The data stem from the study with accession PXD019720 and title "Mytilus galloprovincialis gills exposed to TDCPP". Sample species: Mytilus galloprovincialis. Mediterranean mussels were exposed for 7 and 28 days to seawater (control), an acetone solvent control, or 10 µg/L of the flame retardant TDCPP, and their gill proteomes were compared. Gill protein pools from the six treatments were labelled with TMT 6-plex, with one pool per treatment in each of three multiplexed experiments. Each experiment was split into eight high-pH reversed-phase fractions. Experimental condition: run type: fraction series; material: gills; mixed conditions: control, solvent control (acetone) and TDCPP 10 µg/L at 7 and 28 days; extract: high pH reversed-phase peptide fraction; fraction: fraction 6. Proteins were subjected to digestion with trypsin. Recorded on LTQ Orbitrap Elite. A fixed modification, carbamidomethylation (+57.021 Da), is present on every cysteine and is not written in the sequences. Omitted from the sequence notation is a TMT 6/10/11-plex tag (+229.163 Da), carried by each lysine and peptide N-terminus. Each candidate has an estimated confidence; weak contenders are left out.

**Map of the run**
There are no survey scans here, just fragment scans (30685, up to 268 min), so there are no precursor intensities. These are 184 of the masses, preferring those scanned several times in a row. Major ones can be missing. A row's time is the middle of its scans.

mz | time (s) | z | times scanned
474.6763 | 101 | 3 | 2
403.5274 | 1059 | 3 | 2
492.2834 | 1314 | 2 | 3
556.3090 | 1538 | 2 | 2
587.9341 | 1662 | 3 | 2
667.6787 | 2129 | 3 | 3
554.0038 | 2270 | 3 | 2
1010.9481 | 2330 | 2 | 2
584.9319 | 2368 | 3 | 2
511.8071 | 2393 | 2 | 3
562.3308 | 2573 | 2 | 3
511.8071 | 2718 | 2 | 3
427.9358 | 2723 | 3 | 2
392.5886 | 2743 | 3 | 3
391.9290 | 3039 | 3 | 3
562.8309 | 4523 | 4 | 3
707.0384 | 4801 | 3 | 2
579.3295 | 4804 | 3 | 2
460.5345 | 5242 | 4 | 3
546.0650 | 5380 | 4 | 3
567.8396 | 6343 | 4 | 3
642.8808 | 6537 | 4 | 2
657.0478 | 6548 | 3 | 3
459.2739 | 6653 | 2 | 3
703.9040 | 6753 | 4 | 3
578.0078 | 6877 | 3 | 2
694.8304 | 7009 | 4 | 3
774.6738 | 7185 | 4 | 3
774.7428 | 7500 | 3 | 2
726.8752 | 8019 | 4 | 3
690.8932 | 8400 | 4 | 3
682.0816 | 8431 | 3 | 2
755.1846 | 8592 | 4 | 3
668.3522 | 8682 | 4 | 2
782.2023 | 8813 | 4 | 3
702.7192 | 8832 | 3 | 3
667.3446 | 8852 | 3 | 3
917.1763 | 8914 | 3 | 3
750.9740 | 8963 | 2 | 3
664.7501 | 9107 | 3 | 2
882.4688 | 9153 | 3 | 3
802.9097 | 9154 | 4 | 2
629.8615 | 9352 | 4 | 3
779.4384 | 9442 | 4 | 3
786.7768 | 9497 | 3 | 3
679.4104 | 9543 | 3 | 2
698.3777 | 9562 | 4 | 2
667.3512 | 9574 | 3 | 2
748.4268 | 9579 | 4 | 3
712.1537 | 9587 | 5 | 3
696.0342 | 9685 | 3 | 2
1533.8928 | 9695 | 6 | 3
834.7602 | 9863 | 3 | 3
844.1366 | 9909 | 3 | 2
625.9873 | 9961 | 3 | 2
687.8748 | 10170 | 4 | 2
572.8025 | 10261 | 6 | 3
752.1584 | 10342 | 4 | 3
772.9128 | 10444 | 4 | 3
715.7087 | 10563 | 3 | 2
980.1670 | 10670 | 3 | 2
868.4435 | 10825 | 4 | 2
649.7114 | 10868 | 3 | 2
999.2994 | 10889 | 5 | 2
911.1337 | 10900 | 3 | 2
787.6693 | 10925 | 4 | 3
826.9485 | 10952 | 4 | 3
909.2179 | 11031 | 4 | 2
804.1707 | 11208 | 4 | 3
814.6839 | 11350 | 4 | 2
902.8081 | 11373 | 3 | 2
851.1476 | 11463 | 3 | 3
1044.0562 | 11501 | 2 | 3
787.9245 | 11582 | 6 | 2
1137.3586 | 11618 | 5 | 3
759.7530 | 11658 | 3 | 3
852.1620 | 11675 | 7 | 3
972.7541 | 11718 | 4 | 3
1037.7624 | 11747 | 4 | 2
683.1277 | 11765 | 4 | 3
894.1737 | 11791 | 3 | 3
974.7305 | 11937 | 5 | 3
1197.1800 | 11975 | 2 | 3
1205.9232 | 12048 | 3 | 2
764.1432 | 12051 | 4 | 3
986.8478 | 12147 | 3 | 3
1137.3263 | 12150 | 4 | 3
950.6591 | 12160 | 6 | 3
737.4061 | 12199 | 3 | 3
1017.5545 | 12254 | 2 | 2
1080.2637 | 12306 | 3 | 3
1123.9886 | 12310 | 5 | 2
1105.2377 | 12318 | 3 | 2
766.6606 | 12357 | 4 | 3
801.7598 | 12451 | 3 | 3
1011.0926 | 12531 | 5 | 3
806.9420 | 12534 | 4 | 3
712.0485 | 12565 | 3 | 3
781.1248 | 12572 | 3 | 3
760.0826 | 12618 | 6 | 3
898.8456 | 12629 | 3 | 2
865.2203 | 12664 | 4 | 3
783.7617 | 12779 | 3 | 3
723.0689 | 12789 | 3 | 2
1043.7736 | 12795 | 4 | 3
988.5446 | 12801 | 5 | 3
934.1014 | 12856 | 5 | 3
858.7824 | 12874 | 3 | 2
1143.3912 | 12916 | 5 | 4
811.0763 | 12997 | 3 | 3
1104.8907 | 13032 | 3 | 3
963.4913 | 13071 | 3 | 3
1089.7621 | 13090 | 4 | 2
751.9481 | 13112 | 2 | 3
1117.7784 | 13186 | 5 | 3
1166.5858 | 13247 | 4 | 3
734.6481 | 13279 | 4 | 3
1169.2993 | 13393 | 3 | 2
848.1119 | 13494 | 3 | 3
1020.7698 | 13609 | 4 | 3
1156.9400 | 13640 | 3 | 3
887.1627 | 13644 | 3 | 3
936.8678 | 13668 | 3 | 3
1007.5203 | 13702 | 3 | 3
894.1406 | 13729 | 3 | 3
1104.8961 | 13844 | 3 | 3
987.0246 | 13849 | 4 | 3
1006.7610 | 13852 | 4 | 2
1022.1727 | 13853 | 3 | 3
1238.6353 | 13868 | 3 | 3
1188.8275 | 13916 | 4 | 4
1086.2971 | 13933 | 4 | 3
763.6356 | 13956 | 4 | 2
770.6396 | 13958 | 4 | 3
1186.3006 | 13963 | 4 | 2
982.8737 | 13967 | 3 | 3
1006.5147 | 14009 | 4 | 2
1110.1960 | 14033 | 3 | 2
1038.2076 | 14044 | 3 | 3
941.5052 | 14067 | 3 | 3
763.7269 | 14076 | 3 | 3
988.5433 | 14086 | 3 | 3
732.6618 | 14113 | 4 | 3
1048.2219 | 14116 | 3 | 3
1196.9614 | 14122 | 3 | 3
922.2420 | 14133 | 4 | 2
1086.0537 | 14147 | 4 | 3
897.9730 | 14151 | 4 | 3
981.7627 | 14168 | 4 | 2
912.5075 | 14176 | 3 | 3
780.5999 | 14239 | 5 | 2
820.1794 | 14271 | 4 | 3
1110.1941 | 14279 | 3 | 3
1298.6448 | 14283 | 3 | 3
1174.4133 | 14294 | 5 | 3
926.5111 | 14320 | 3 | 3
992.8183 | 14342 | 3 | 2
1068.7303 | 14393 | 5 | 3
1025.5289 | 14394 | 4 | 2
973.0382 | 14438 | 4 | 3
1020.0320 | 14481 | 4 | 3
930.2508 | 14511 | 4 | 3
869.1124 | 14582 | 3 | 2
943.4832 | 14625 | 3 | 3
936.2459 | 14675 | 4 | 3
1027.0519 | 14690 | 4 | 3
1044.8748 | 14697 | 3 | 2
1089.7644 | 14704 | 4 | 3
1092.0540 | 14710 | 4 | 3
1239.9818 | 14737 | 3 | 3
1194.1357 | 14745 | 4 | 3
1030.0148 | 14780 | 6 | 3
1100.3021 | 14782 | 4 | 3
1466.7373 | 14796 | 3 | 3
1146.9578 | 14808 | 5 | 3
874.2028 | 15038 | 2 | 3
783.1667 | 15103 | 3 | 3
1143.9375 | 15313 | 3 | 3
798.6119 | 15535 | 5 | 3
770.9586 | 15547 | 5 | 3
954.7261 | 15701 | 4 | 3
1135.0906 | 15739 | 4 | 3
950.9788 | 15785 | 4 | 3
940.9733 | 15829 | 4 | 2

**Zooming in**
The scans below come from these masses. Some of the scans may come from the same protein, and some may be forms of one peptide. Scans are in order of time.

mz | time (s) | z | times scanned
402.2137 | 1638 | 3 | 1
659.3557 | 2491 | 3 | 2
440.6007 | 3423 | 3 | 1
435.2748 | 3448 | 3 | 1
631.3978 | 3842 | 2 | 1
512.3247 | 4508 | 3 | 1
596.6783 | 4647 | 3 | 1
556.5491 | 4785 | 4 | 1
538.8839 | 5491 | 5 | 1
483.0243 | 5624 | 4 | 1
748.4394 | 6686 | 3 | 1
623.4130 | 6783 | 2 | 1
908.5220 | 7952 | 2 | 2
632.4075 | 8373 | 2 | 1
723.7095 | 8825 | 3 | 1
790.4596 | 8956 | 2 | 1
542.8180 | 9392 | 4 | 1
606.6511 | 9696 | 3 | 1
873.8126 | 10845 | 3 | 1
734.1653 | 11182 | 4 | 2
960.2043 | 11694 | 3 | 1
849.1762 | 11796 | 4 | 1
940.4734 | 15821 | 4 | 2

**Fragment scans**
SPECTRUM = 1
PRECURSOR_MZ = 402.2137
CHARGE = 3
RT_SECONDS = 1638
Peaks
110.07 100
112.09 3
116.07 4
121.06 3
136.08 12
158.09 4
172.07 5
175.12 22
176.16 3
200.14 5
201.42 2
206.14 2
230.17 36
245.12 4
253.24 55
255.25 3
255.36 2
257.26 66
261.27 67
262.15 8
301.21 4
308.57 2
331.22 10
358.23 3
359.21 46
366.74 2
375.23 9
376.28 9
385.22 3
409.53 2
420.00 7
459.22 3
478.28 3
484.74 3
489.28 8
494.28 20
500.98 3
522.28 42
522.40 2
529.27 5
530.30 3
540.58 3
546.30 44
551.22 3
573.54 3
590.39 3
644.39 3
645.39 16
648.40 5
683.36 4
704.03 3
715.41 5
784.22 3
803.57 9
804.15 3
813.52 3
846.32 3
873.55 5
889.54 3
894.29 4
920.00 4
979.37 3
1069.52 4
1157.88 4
Potential peptides:
* EYHGNISR | 0.99
Source protein: Beta-chimaerin (MGAL_10B043909, A0A8B6GY58)
Assignments: 175.12 (y1) | 262.15 (y2) | 375.23 (y3) | 489.28 (y4) | 546.30 (y5) | 683.36 (y6) | 359.21 (b1) | 522.28 (b2) | 158.09 (y1-NH3) | 245.12 (y2-NH3) | 529.27 (y5-NH3) | 331.22 (a1) | 494.28 (a2) | 172.07 (int(GN)) | 110.07 (immonium H) | 112.09 (immonium R-NH3) | 136.08 (immonium Y) | 230.17 (whole tag)

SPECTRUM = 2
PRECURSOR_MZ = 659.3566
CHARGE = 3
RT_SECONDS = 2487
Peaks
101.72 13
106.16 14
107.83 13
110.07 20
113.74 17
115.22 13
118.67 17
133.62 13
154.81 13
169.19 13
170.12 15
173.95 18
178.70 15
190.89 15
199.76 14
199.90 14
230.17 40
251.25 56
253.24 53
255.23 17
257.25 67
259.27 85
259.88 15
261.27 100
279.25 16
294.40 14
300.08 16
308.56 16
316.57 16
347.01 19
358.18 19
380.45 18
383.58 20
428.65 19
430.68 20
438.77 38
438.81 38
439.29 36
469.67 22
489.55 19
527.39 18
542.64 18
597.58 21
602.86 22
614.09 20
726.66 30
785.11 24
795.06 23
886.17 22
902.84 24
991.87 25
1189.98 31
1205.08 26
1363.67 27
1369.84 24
Potential peptides: unidentified

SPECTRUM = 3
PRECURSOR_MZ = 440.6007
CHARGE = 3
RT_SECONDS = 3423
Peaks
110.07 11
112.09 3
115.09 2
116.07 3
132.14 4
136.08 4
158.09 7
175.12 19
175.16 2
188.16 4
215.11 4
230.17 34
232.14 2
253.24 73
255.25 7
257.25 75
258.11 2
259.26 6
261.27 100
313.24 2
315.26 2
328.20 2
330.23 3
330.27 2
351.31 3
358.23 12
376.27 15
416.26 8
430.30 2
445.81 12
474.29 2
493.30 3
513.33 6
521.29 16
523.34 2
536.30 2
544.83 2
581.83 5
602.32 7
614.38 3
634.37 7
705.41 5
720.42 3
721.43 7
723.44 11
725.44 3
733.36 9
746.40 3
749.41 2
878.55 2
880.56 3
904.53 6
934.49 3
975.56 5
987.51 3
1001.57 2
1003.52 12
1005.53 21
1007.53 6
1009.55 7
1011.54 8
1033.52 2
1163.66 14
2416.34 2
Potential peptides:
* KMGEALGR | 0.90
Source protein: Prohibitin (MGAL_10B003470, A0A8B6BJW5)
Assignments: 175.12 (y1) | 232.14 (y2) | 416.26 (y4) | 602.32 (y6) | 733.36 (y7) | 904.53 (b4) | 975.56 (b5) | 544.83 (b6++) | 158.09 (y1-NH3) | 215.11 (y2-NH3) | 328.20 (y3-NH3) | 112.09 (immonium R-NH3) | 230.17 (whole tag)

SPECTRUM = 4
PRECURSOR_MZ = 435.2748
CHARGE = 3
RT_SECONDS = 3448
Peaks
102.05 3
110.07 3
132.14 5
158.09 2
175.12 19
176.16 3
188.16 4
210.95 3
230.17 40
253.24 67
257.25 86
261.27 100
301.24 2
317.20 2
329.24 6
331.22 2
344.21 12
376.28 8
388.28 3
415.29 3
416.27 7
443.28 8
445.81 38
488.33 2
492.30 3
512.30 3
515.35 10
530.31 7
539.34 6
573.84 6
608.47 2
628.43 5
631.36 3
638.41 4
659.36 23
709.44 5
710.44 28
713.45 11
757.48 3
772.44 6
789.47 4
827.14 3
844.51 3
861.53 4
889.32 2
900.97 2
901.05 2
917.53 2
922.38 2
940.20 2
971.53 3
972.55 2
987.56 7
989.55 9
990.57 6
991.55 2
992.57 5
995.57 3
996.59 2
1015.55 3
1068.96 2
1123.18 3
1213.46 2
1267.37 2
Potential peptides:
* NVSELKR | 0.90
Source protein: Uncharacterized protein (MGAL_10B002803, A0A8B6FW63)
Assignments: 175.12 (y1) | 861.53 (y5) | 344.21 (b1) | 443.28 (b2) | 530.31 (b3) | 659.36 (b4) | 772.44 (b5) | 158.09 (y1-NH3) | 515.35 (y2-NH3) | 628.43 (y3-NH3) | 757.48 (y4-NH3) | 844.51 (y5-NH3) | 512.30 (b3-H2O) | 415.29 (a2) | 631.36 (a4) | 102.05 (immonium E) | 230.17 (whole tag)

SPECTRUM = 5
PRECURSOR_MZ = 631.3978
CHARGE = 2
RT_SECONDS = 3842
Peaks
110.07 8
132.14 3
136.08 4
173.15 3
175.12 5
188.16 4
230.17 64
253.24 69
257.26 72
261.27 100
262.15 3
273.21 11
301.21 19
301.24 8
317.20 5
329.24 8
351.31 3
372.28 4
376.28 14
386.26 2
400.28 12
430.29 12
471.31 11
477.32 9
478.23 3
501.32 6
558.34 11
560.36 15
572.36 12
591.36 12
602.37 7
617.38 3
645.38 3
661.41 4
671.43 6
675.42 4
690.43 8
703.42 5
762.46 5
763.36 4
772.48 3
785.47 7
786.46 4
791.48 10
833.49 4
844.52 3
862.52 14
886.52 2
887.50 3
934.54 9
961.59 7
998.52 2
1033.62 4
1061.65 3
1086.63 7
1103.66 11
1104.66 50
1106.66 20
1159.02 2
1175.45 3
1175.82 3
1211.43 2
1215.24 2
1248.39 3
Potential peptides:
* AVATVNTK | 0.99
Source protein: THO complex subunit 3 (MGAL_10B031727, A0A8B6E1J9)
Assignments: 376.28 (y1) | 477.32 (y2) | 591.36 (y3) | 690.43 (y4) | 791.48 (y5) | 862.52 (y6) | 961.59 (y7) | 301.21 (b1) | 400.28 (b2) | 471.31 (b3) | 572.36 (b4) | 671.43 (b5) | 785.47 (b6) | 886.52 (b7) | 273.21 (a1) | 372.28 (a2) | 230.17 (whole tag)

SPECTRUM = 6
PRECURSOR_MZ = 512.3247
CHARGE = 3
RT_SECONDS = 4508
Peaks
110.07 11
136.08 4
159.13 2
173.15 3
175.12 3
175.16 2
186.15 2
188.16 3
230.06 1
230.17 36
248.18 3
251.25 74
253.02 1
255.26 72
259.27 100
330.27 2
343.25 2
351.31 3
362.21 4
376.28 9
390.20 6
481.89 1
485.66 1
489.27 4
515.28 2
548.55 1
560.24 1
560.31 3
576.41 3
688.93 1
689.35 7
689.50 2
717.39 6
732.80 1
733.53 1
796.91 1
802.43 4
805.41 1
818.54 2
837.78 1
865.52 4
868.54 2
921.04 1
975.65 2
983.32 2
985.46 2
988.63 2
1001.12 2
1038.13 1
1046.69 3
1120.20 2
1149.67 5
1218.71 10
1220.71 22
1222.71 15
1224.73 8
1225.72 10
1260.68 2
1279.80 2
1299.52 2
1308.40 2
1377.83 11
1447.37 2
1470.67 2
Potential peptides:
* CVAEIKK | 0.90
Source protein: Formyltetrahydrofolate dehydrogenase (MGAL_10B056809, A0A8B6EE15)
Assignments: 376.28 (y1) | 733.53 (y2) | 975.65 (y4) | 1046.69 (y5) | 390.20 (b1) | 489.27 (b2) | 560.31 (b3) | 689.35 (b4) | 802.43 (b5) | 362.21 (a1) | 230.17 (whole tag)

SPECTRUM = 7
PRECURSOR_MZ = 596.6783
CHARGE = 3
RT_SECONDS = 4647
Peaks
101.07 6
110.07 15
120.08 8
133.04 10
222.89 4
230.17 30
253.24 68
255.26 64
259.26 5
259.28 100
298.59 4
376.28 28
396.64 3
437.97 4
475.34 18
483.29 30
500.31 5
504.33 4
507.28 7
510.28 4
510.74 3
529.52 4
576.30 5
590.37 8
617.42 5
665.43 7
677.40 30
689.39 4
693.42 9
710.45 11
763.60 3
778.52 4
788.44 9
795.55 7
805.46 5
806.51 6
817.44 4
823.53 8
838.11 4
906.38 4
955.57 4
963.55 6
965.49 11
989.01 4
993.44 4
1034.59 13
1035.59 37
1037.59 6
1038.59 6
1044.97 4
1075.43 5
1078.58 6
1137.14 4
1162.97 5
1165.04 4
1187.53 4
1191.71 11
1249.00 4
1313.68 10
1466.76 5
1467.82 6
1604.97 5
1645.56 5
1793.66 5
Potential peptides:
* RNPLICQSDVK | 0.99
Source protein: Uncharacterized protein (AM593_03328, A0A3L5TSG4)
Assignments: 376.28 (y1) | 475.34 (y2) | 590.37 (y3) | 677.40 (y4) | 805.46 (y5) | 965.49 (y6) | 1078.58 (y7) | 500.31 (b2) | 710.45 (b4) | 823.53 (b5) | 1313.68 (b9) | 788.44 (y5-NH3) | 483.29 (b2-NH3) | 693.42 (b4-NH3) | 806.51 (b5-NH3) | 101.07 (immonium Q) | 133.04 (immonium C(cam)) | 230.17 (whole tag)

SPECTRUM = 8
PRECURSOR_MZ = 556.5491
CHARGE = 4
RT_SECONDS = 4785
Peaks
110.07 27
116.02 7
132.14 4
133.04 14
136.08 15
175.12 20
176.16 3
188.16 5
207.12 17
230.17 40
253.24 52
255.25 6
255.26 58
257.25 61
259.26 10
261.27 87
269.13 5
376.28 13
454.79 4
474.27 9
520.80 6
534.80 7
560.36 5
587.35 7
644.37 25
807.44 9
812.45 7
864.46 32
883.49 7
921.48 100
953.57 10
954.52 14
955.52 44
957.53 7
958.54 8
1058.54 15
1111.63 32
Potential peptides:
* KYGTCPHGGYGLGLER | 0.99
Source protein: asparagine--tRNA ligase (MGAL_10B090850, A0A8B6FKR8)
Assignments: 175.12 (y1) | 474.27 (y4) | 587.35 (y5) | 644.37 (y6) | 807.44 (y7) | 864.46 (y8) | 921.48 (y9) | 1058.54 (y10) | 454.79 (b4++) | 534.80 (b5++) | 110.07 (immonium H) | 133.04 (immonium C(cam)) | 136.08 (immonium Y) | 230.17 (whole tag)

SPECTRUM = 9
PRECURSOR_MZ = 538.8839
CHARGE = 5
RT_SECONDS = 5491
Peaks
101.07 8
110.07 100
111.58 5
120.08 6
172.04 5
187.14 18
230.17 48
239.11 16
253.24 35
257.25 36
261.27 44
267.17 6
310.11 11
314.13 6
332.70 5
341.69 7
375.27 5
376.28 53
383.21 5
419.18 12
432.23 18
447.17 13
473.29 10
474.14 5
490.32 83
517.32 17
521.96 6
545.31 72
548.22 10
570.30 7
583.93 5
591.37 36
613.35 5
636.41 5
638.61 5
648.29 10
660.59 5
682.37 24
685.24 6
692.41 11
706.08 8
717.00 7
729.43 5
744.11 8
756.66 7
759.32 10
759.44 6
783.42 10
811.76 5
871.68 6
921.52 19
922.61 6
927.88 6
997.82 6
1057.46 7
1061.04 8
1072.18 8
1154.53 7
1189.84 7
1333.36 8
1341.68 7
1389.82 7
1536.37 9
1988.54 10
Potential peptides:
* DSIHTIENAIDGHHTQTTNK | 0.99
Source protein: Uncharacterized protein (MGAL_10B084806, A0A8B6GU24)
Assignments: 376.28 (y1) | 490.32 (y2) | 591.37 (y3) | 692.41 (y4) | 921.52 (y6) | 432.23 (b2) | 545.31 (b3) | 682.37 (b4) | 341.69 (b4++) | 783.42 (b5) | 570.30 (b8++) | 473.29 (y2-NH3) | 383.21 (b5-H2O++) | 517.32 (a3) | 239.11 (int(HT)) | 310.11 (int(DGH)) | 447.17 (int(DGHH)) | 101.07 (immonium Q) | 110.07 (immonium H) | 230.17 (whole tag)

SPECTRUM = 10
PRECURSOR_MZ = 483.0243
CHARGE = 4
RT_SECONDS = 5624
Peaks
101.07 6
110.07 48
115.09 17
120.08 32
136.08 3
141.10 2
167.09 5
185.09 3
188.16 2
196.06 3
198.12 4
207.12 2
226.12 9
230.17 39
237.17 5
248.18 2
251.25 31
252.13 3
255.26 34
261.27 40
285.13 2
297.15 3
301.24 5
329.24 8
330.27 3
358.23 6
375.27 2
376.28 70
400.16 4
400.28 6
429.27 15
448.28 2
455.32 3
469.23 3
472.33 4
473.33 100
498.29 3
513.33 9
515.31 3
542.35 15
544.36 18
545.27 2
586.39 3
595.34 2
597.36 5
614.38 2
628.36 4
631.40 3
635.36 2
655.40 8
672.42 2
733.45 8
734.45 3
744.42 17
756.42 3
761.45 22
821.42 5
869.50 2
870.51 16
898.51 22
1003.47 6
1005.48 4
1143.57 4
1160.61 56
Potential peptides:
* REVFHFDPQAPK | 0.99
Source protein: Uncharacterized protein (MGAL_10B084806, A0A8B6GU24)
Assignments: 376.28 (y1) | 473.33 (y2) | 237.17 (y2++) | 544.36 (y3) | 672.42 (y4) | 515.31 (b2) | 614.38 (b3) | 761.45 (b4) | 898.51 (b5) | 1160.61 (b7) | 455.32 (y2-H2O) | 655.40 (y4-NH3) | 498.29 (b2-NH3) | 597.36 (b3-NH3) | 744.42 (b4-NH3) | 1143.57 (b7-NH3) | 586.39 (a3) | 733.45 (a4) | 870.51 (a5) | 198.12 (int(PQ-CO)) | 226.12 (int(PQ)) | 285.13 (int(FH)) | 297.15 (int(PQA)) | 400.16 (int(HFD)) | 101.07 (immonium Q) | 110.07 (immonium H) | 120.08 (immonium F) | 230.17 (whole tag)
Another precursor seems to contribute: QALPHGLILQDHK, charge 4, m/z 482.79; its peaks: 429.27 (b2) | 513.33 (y2) | 542.35 (b3) | 628.36 (y3) | 756.42 (y4) | 869.50 (y5)

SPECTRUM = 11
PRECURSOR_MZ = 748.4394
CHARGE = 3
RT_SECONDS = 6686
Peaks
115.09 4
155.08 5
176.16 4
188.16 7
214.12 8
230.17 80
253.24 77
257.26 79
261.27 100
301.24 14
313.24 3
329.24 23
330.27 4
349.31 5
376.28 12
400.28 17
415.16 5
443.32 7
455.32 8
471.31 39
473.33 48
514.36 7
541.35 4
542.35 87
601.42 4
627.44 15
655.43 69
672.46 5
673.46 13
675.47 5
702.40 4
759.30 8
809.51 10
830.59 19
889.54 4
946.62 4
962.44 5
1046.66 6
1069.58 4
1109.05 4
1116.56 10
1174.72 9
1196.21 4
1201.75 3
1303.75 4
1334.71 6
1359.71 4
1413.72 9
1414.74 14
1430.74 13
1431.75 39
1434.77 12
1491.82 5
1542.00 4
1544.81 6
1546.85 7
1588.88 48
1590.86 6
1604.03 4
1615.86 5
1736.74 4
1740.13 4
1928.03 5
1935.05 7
Potential peptides:
* VAAALPGMEQTDKPK | 0.99
Source protein: Ras-related protein Rab-6A (MGAL_10B019254, A0A8B6CTB8)
Assignments: 376.28 (y1) | 473.33 (y2) | 830.59 (y3) | 1046.66 (y5) | 1174.72 (y6) | 1303.75 (y7) | 1491.82 (y9) | 1588.88 (y10) | 329.24 (b1) | 400.28 (b2) | 471.31 (b3) | 542.35 (b4) | 655.43 (b5) | 809.51 (b7) | 1069.58 (b9) | 1413.72 (b12) | 455.32 (y2-H2O) | 301.24 (a1) | 443.32 (a3) | 514.36 (a4) | 627.44 (a5) | 155.08 (int(PG)) | 214.12 (int(AAA)) | 415.16 (int(PGME)) | 702.40 (int(QTDK)) | 230.17 (whole tag)

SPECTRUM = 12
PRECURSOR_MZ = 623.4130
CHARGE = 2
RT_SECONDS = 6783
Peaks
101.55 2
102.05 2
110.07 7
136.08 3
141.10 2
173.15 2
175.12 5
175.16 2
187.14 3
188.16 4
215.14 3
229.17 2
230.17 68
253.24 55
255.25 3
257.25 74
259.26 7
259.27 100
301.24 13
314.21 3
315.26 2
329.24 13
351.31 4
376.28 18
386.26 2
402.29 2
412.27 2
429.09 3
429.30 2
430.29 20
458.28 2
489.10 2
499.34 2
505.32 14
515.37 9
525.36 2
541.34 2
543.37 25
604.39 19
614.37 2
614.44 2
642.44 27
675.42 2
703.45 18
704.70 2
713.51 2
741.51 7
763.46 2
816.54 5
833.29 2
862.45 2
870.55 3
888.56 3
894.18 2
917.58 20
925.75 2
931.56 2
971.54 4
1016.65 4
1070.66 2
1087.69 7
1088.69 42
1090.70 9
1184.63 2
Potential peptides:
* VTIVVEK | 0.99
Source protein: Nuclear pore complex protein Nup210 (MGAL_10B008439, A0A8B6F7I0)
Assignments: 376.28 (y1) | 505.32 (y2) | 604.39 (y3) | 703.45 (y4) | 816.54 (y5) | 917.58 (y6) | 329.24 (b1) | 430.29 (b2) | 543.37 (b3) | 642.44 (b4) | 741.51 (b5) | 870.55 (b6) | 412.27 (b2-H2O) | 525.36 (b3-H2O) | 301.24 (a1) | 402.29 (a2) | 515.37 (a3) | 614.44 (a4) | 713.51 (a5) | 314.21 (int(TIV)) | 102.05 (immonium E) | 230.17 (whole tag)

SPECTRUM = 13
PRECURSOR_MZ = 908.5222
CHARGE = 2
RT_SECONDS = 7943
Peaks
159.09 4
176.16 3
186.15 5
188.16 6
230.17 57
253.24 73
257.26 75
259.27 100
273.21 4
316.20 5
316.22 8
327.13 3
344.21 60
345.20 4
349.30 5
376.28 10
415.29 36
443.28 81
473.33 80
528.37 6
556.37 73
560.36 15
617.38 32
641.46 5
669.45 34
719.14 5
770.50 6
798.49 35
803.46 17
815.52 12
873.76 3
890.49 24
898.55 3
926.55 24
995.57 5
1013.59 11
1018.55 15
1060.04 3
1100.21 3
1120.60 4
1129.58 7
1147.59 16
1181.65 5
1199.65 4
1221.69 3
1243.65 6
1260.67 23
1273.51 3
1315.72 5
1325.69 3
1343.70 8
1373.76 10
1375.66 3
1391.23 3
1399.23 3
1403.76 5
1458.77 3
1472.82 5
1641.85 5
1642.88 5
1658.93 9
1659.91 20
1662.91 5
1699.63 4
Potential peptides:
* NVIIEQSWGSPK | 0.99
Source protein: Chaperonin GroEL (MGAL_10B065034, A0A8B6GSX9)
Assignments: 376.28 (y1) | 473.33 (y2) | 560.36 (y3) | 617.38 (y4) | 803.46 (y5) | 890.49 (y6) | 1018.55 (y7) | 1147.59 (y8) | 1260.67 (y9) | 1373.76 (y10) | 1472.82 (y11) | 344.21 (b1) | 443.28 (b2) | 556.37 (b3) | 669.45 (b4) | 798.49 (b5) | 926.55 (b6) | 1013.59 (b7) | 1199.65 (b8) | 1343.70 (b10) | 1129.58 (y8-H2O) | 1243.65 (y9-NH3) | 995.57 (b7-H2O) | 1181.65 (b8-H2O) | 316.22 (a1) | 415.29 (a2) | 528.37 (a3) | 641.46 (a4) | 770.50 (a5) | 898.55 (a6) | 1315.72 (a10) | 159.09 (immonium W) | 230.17 (whole tag)

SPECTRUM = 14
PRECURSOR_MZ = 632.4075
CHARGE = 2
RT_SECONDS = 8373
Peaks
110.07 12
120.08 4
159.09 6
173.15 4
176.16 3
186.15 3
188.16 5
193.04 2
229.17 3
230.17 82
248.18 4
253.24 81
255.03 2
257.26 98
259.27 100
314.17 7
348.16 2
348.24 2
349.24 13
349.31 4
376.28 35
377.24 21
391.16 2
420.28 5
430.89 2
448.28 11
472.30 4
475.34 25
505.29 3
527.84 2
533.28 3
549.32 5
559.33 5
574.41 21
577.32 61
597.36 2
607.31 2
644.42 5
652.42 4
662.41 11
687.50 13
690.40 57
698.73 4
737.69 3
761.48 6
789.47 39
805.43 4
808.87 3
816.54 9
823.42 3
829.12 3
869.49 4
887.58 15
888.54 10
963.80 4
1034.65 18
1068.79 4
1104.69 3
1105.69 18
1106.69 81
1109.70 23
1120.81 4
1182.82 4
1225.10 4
Potential peptides:
* FAELVVK | 0.99
Source protein: Formyltetrahydrofolate dehydrogenase (MGAL_10B056809, A0A8B6EE15)
Assignments: 376.28 (y1) | 475.34 (y2) | 574.41 (y3) | 687.50 (y4) | 816.54 (y5) | 887.58 (y6) | 377.24 (b1) | 448.28 (b2) | 577.32 (b3) | 690.40 (b4) | 789.47 (b5) | 888.54 (b6) | 349.24 (a1) | 420.28 (a2) | 549.32 (a3) | 662.41 (a4) | 761.48 (a5) | 314.17 (int(AEL)) | 120.08 (immonium F) | 230.17 (whole tag)

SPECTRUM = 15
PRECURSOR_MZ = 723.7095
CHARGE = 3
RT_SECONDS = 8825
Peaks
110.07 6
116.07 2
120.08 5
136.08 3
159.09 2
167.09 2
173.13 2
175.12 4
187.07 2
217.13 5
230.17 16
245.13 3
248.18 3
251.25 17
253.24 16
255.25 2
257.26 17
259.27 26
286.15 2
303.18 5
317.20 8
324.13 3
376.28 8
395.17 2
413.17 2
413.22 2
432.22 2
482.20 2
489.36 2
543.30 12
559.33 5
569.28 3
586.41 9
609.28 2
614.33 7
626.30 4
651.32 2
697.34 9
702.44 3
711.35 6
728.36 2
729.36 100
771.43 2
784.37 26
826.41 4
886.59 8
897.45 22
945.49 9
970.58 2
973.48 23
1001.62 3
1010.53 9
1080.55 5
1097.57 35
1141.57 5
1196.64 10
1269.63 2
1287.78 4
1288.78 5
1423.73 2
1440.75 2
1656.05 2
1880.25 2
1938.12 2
Potential peptides:
* SPEADPFVSLLSAGHEQR | 0.99
Source protein: Beta-chimaerin (MGAL_10B043909, A0A8B6GY58)
Assignments: 175.12 (y1) | 303.18 (y2) | 432.22 (y3) | 569.28 (y4) | 626.30 (y5) | 697.34 (y6) | 784.37 (y7) | 897.45 (y8) | 1010.53 (y9) | 1097.57 (y10) | 1196.64 (y11) | 1440.75 (y13) | 317.20 (b1) | 543.30 (b3) | 614.33 (b4) | 729.36 (b5) | 826.41 (b6) | 973.48 (b7) | 286.15 (y2-NH3) | 609.28 (y5-NH3) | 1080.55 (y10-NH3) | 1423.73 (y13-NH3) | 711.35 (b5-H2O) | 1141.57 (b9-H2O) | 945.49 (a7) | 187.07 (int(AD)) | 217.13 (int(PF-CO)) | 245.13 (int(PF)) | 324.13 (int(GHE)) | 395.17 (int(HEQ)) | 413.17 (int(PEAD)) | 110.07 (immonium H) | 120.08 (immonium F) | 230.17 (whole tag)

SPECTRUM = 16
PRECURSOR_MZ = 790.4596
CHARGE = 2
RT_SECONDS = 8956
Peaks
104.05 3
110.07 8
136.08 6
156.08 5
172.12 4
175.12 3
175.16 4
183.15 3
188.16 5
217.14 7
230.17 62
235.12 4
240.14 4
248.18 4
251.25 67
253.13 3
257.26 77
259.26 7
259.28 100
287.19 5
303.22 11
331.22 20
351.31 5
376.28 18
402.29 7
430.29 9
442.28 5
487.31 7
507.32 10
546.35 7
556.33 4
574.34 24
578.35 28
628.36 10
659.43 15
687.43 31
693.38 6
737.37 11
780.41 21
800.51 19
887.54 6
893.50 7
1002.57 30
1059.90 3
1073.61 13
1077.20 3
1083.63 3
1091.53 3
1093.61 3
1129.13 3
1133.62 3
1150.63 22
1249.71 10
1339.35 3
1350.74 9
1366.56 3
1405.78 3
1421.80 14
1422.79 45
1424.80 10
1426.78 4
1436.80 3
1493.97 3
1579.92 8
Potential peptides:
* TVGSLISDAMK | 0.99
Source protein: Chaperonin GroEL (MGAL_10B065034, A0A8B6GSX9)
Assignments: 376.28 (y1) | 507.32 (y2) | 578.35 (y3) | 693.38 (y4) | 780.41 (y5) | 893.50 (y6) | 1093.61 (y8) | 1150.63 (y9) | 1249.71 (y10) | 331.22 (b1) | 430.29 (b2) | 487.31 (b3) | 574.34 (b4) | 687.43 (b5) | 800.51 (b6) | 887.54 (b7) | 1002.57 (b8) | 1073.61 (b9) | 1133.62 (y9-NH3) | 556.33 (b4-H2O) | 303.22 (a1) | 402.29 (a2) | 546.35 (a4) | 659.43 (a5) | 1579.92 (precursor) | 104.05 (immonium M) | 230.17 (whole tag)

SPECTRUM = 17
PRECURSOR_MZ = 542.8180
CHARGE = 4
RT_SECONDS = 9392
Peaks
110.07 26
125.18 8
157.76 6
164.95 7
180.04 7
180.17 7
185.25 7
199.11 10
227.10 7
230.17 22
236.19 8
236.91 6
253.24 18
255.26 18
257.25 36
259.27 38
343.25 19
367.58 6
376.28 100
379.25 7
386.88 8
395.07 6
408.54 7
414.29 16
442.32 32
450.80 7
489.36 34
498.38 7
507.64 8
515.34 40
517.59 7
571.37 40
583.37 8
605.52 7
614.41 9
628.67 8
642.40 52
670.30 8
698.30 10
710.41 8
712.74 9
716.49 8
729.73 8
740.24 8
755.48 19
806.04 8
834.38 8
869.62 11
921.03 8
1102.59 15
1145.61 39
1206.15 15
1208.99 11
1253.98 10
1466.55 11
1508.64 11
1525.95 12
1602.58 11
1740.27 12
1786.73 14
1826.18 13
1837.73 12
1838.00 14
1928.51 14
Potential peptides:
* LVEALCTEHGINLLK | 0.99
Source protein: 40S ribosomal protein S12 (MGAL_10B089886, A0A8B6D961)
Assignments: 376.28 (y1) | 489.36 (y2) | 716.49 (y4) | 343.25 (b1) | 442.32 (b2) | 571.37 (b3) | 642.40 (b4) | 755.48 (b5) | 1145.61 (b8) | 614.41 (a4) | 110.07 (immonium H) | 230.17 (whole tag)

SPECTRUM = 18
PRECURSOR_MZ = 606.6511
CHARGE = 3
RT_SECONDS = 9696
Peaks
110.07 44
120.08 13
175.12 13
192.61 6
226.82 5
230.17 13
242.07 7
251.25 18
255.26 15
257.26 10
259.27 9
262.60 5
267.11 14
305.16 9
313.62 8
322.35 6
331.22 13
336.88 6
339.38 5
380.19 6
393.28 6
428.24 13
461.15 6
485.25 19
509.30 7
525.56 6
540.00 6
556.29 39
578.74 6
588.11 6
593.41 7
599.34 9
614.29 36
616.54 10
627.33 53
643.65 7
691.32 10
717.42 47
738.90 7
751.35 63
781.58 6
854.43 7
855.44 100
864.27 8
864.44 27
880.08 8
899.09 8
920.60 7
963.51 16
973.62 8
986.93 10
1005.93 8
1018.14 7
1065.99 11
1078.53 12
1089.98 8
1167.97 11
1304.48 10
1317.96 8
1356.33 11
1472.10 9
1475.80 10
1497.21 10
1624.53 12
Potential peptides:
* ES(-18.01)QALDVLHEYFR | 0.85
Source protein: 40S ribosomal protein S12 (MGAL_10B089886, A0A8B6D961)
Assignments: 175.12 (y1) | 485.25 (y3) | 614.29 (y4) | 751.35 (y5) | 864.44 (y6) | 963.51 (y7) | 1078.53 (y8) | 428.24 (b2) | 556.29 (b3) | 627.33 (b4) | 855.44 (b6) | 305.16 (y2-NH3) | 331.22 (a1) | 599.34 (a4) | 267.11 (int(HE)) | 380.19 (int(LHE)) | 110.07 (immonium H) | 120.08 (immonium F) | 230.17 (whole tag)

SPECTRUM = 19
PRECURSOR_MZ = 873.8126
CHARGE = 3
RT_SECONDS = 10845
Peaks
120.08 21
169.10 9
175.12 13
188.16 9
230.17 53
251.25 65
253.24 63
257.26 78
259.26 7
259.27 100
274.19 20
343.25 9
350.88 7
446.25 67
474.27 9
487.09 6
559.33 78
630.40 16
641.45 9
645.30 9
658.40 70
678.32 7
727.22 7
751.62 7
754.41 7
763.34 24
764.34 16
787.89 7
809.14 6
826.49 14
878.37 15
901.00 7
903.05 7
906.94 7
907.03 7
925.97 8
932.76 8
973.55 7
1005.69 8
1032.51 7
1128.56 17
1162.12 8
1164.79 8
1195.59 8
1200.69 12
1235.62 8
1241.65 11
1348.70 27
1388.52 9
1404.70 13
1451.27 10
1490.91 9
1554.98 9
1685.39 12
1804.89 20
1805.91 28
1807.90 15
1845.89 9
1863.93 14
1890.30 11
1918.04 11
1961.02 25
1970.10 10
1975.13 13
Potential peptides:
* TDLVPAFQGLLKDCEAEVR | 0.99
Source protein: Serine/threonine-protein phosphatase 2A regulatory subunit A (MGAL_10B028679, A0A8B6HB25)
Assignments: 175.12 (y1) | 274.19 (y2) | 474.27 (y4) | 763.34 (y6) | 878.37 (y7) | 1235.62 (y8) | 1348.70 (y9) | 446.25 (b2) | 559.33 (b3) | 658.40 (b4) | 826.49 (b6) | 973.55 (b7) | 630.40 (a4) | 641.45 (int(GLLK)) | 120.08 (immonium F) | 230.17 (whole tag)

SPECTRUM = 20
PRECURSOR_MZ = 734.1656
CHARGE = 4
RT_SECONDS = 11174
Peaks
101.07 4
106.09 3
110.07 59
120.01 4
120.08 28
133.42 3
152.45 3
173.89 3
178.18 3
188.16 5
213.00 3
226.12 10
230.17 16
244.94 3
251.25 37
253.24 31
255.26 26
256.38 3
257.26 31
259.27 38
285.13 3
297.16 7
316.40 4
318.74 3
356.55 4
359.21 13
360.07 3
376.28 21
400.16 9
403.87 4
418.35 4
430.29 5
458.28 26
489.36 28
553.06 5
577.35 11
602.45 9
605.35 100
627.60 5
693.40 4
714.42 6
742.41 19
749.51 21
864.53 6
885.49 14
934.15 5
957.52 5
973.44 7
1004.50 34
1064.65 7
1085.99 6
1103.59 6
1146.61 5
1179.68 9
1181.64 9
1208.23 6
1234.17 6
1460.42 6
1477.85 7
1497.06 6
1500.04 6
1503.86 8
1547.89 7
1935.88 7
Potential peptides:
* EVFHFDPQAPKDSLDFILK | 0.99
Source protein: Uncharacterized protein (MGAL_10B084806, A0A8B6GU24)
Assignments: 376.28 (y1) | 489.36 (y2) | 602.45 (y3) | 749.51 (y4) | 864.53 (y5) | 1064.65 (y7) | 1179.68 (y8) | 359.21 (b1) | 458.28 (b2) | 605.35 (b3) | 742.41 (b4) | 1004.50 (b6) | 430.29 (a2) | 577.35 (a3) | 226.12 (int(PQ)) | 285.13 (int(FH)) | 297.16 (int(PQA)) | 400.16 (int(HFD)) | 101.07 (immonium Q) | 110.07 (immonium H) | 120.08 (immonium F) | 230.17 (whole tag)

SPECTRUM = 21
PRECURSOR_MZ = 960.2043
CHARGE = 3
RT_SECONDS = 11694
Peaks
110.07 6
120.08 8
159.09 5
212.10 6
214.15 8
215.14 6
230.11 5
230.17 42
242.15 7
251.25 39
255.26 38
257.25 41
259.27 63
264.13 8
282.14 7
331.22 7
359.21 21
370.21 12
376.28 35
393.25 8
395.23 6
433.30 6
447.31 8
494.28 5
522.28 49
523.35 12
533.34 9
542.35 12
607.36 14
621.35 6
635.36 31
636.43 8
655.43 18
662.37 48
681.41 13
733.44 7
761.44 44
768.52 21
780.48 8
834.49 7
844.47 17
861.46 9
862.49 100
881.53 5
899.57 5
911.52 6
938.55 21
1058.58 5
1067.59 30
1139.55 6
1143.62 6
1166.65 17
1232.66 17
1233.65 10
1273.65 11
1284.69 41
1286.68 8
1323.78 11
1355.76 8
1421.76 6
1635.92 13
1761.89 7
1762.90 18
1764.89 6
Potential peptides:
* GFVEVTPPSLVQTQVEGGSTLFK | 0.99
Source protein: asparagine--tRNA ligase (MGAL_10B090850, A0A8B6FKR8)
Assignments: 376.28 (y1) | 523.35 (y2) | 636.43 (y3) | 881.53 (y6) | 938.55 (y7) | 1067.59 (y8) | 1166.65 (y9) | 662.37 (b4) | 761.44 (b5) | 862.49 (b6) | 1143.62 (b9) | 1355.76 (b11) | 844.47 (b6-H2O) | 733.44 (a5) | 834.49 (a6) | 264.13 (int(PPS-H2O)) | 282.14 (int(PPS)) | 395.23 (int(VTPP)) | 120.08 (immonium F) | 230.17 (whole tag)

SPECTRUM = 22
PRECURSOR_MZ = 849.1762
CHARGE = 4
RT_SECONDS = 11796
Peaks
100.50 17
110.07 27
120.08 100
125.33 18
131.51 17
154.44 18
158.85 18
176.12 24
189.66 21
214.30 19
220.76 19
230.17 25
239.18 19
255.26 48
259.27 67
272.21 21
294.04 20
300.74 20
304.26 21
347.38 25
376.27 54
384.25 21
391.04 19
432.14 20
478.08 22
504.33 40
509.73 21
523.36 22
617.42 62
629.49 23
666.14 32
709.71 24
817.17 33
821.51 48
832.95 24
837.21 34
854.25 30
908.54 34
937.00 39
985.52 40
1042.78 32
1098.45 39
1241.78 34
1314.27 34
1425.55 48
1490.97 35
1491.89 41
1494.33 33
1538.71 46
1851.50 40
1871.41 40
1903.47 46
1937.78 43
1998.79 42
Potential peptides:
* VNEIYHSDGTLLDGSNFCSFSGFLQK | 0.60
Source protein: C1q domain-containing protein (MGAL_10B058542, A0A8B6DVP0), if the peptide is right
Assignments: 376.27 (y1) | 504.33 (y2) | 617.42 (y3) | 821.51 (y5) | 908.54 (y6) | 985.52 (b6) | 110.07 (immonium H) | 120.08 (immonium F) | 230.17 (whole tag)

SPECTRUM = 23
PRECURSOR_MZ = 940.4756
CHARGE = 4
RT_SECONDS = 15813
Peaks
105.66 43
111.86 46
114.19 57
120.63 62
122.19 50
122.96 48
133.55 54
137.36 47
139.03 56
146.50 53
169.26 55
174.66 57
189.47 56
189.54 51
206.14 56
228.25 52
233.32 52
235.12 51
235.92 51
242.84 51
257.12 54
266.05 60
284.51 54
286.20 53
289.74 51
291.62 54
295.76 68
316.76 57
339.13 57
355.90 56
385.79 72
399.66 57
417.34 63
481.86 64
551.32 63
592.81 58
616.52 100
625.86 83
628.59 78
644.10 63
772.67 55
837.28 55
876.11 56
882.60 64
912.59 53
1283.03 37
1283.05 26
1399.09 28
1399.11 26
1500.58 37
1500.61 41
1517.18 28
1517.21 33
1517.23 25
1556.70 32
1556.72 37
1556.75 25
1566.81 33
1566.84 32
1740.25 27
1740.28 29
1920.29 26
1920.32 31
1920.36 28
Potential peptides: unidentified

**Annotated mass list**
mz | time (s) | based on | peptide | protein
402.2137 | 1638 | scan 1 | EYHGNISR | Beta-chimaerin (A0A8B6GY58)
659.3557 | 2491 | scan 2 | unknown | -
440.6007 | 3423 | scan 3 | KMGEALGR | Prohibitin (A0A8B6BJW5)
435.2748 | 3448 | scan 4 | NVSELKR | Uncharacterized protein (A0A8B6FW63)
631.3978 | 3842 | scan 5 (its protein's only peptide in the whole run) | AVATVNTK | THO complex subunit 3 (A0A8B6E1J9) (rests on one peptide)
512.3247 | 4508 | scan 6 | CVAEIKK | Formyltetrahydrofolate dehydrogenase (A0A8B6EE15)
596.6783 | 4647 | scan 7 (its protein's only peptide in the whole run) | RNPLICQSDVK | Uncharacterized protein (A0A3L5TSG4) (rests on one peptide)
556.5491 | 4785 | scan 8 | KYGTCPHGGYGLGLER | asparagine--tRNA ligase (A0A8B6FKR8)
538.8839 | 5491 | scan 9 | DSIHTIENAIDGHHTQTTNK | Uncharacterized protein (A0A8B6GU24)
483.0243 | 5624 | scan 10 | REVFHFDPQAPK | Uncharacterized protein (A0A8B6GU24)
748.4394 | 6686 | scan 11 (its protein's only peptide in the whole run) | VAAALPGMEQTDKPK | Ras-related protein Rab-6A (A0A8B6CTB8) (rests on one peptide)
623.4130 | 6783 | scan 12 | VTIVVEK | Nuclear pore complex protein Nup210 (A0A8B6F7I0)
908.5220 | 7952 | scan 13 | NVIIEQSWGSPK | Chaperonin GroEL (A0A8B6GSX9)
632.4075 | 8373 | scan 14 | FAELVVK | Formyltetrahydrofolate dehydrogenase (A0A8B6EE15)
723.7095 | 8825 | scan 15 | SPEADPFVSLLSAGHEQR | Beta-chimaerin (A0A8B6GY58)
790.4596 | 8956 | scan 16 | TVGSLISDAMK | Chaperonin GroEL (A0A8B6GSX9)
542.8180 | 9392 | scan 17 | LVEALCTEHGINLLK | 40S ribosomal protein S12 (A0A8B6D961)
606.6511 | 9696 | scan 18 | ES(-18.01)QALDVLHEYFR | 40S ribosomal protein S12 (A0A8B6D961)
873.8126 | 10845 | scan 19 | TDLVPAFQGLLKDCEAEVR | Serine/threonine-protein phosphatase 2A regulatory subunit A (A0A8B6HB25)
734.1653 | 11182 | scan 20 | EVFHFDPQAPKDSLDFILK | Uncharacterized protein (A0A8B6GU24)
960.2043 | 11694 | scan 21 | GFVEVTPPSLVQTQVEGGSTLFK | asparagine--tRNA ligase (A0A8B6FKR8)
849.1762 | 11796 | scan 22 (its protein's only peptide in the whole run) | VNEIYHSDGTLLDGSNFCSFSGFLQK (uncertain) | C1q domain-containing protein (A0A8B6DVP0), if the peptide is right (rests on one peptide)
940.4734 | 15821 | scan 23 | unknown | -

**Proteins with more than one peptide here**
- Scans 1 and 15: 2 peptides of Beta-chimaerin (MGAL_10B043909, A0A8B6GY58). These scans cover residues 72-79 and 461-478 of its 523 residues.
- Scans 6 and 14: 2 peptides of Formyltetrahydrofolate dehydrogenase (MGAL_10B056809, A0A8B6EE15). These scans cover residues 32-38 and 150-156 of its 328 residues.
- Scans 8 and 21: 2 peptides of asparagine--tRNA ligase (MGAL_10B090850, A0A8B6FKR8). These scans cover residues 42-64 and 285-300 of its 326 residues.
- Scans 9, 10 and 20: 3 peptides of Uncharacterized protein (MGAL_10B084806, A0A8B6GU24). These scans cover residues 61-80 and 138-157 of its 170 residues.
- Scans 13 and 16: 2 peptides of Chaperonin GroEL (MGAL_10B065034, A0A8B6GSX9). These scans cover residues 59-70 and 179-189 of its 541 residues.
- Scans 17 and 18: 2 peptides of 40S ribosomal protein S12 (MGAL_10B089886, A0A8B6D961). These scans cover residues 70-84 and 123-135 of its 138 residues.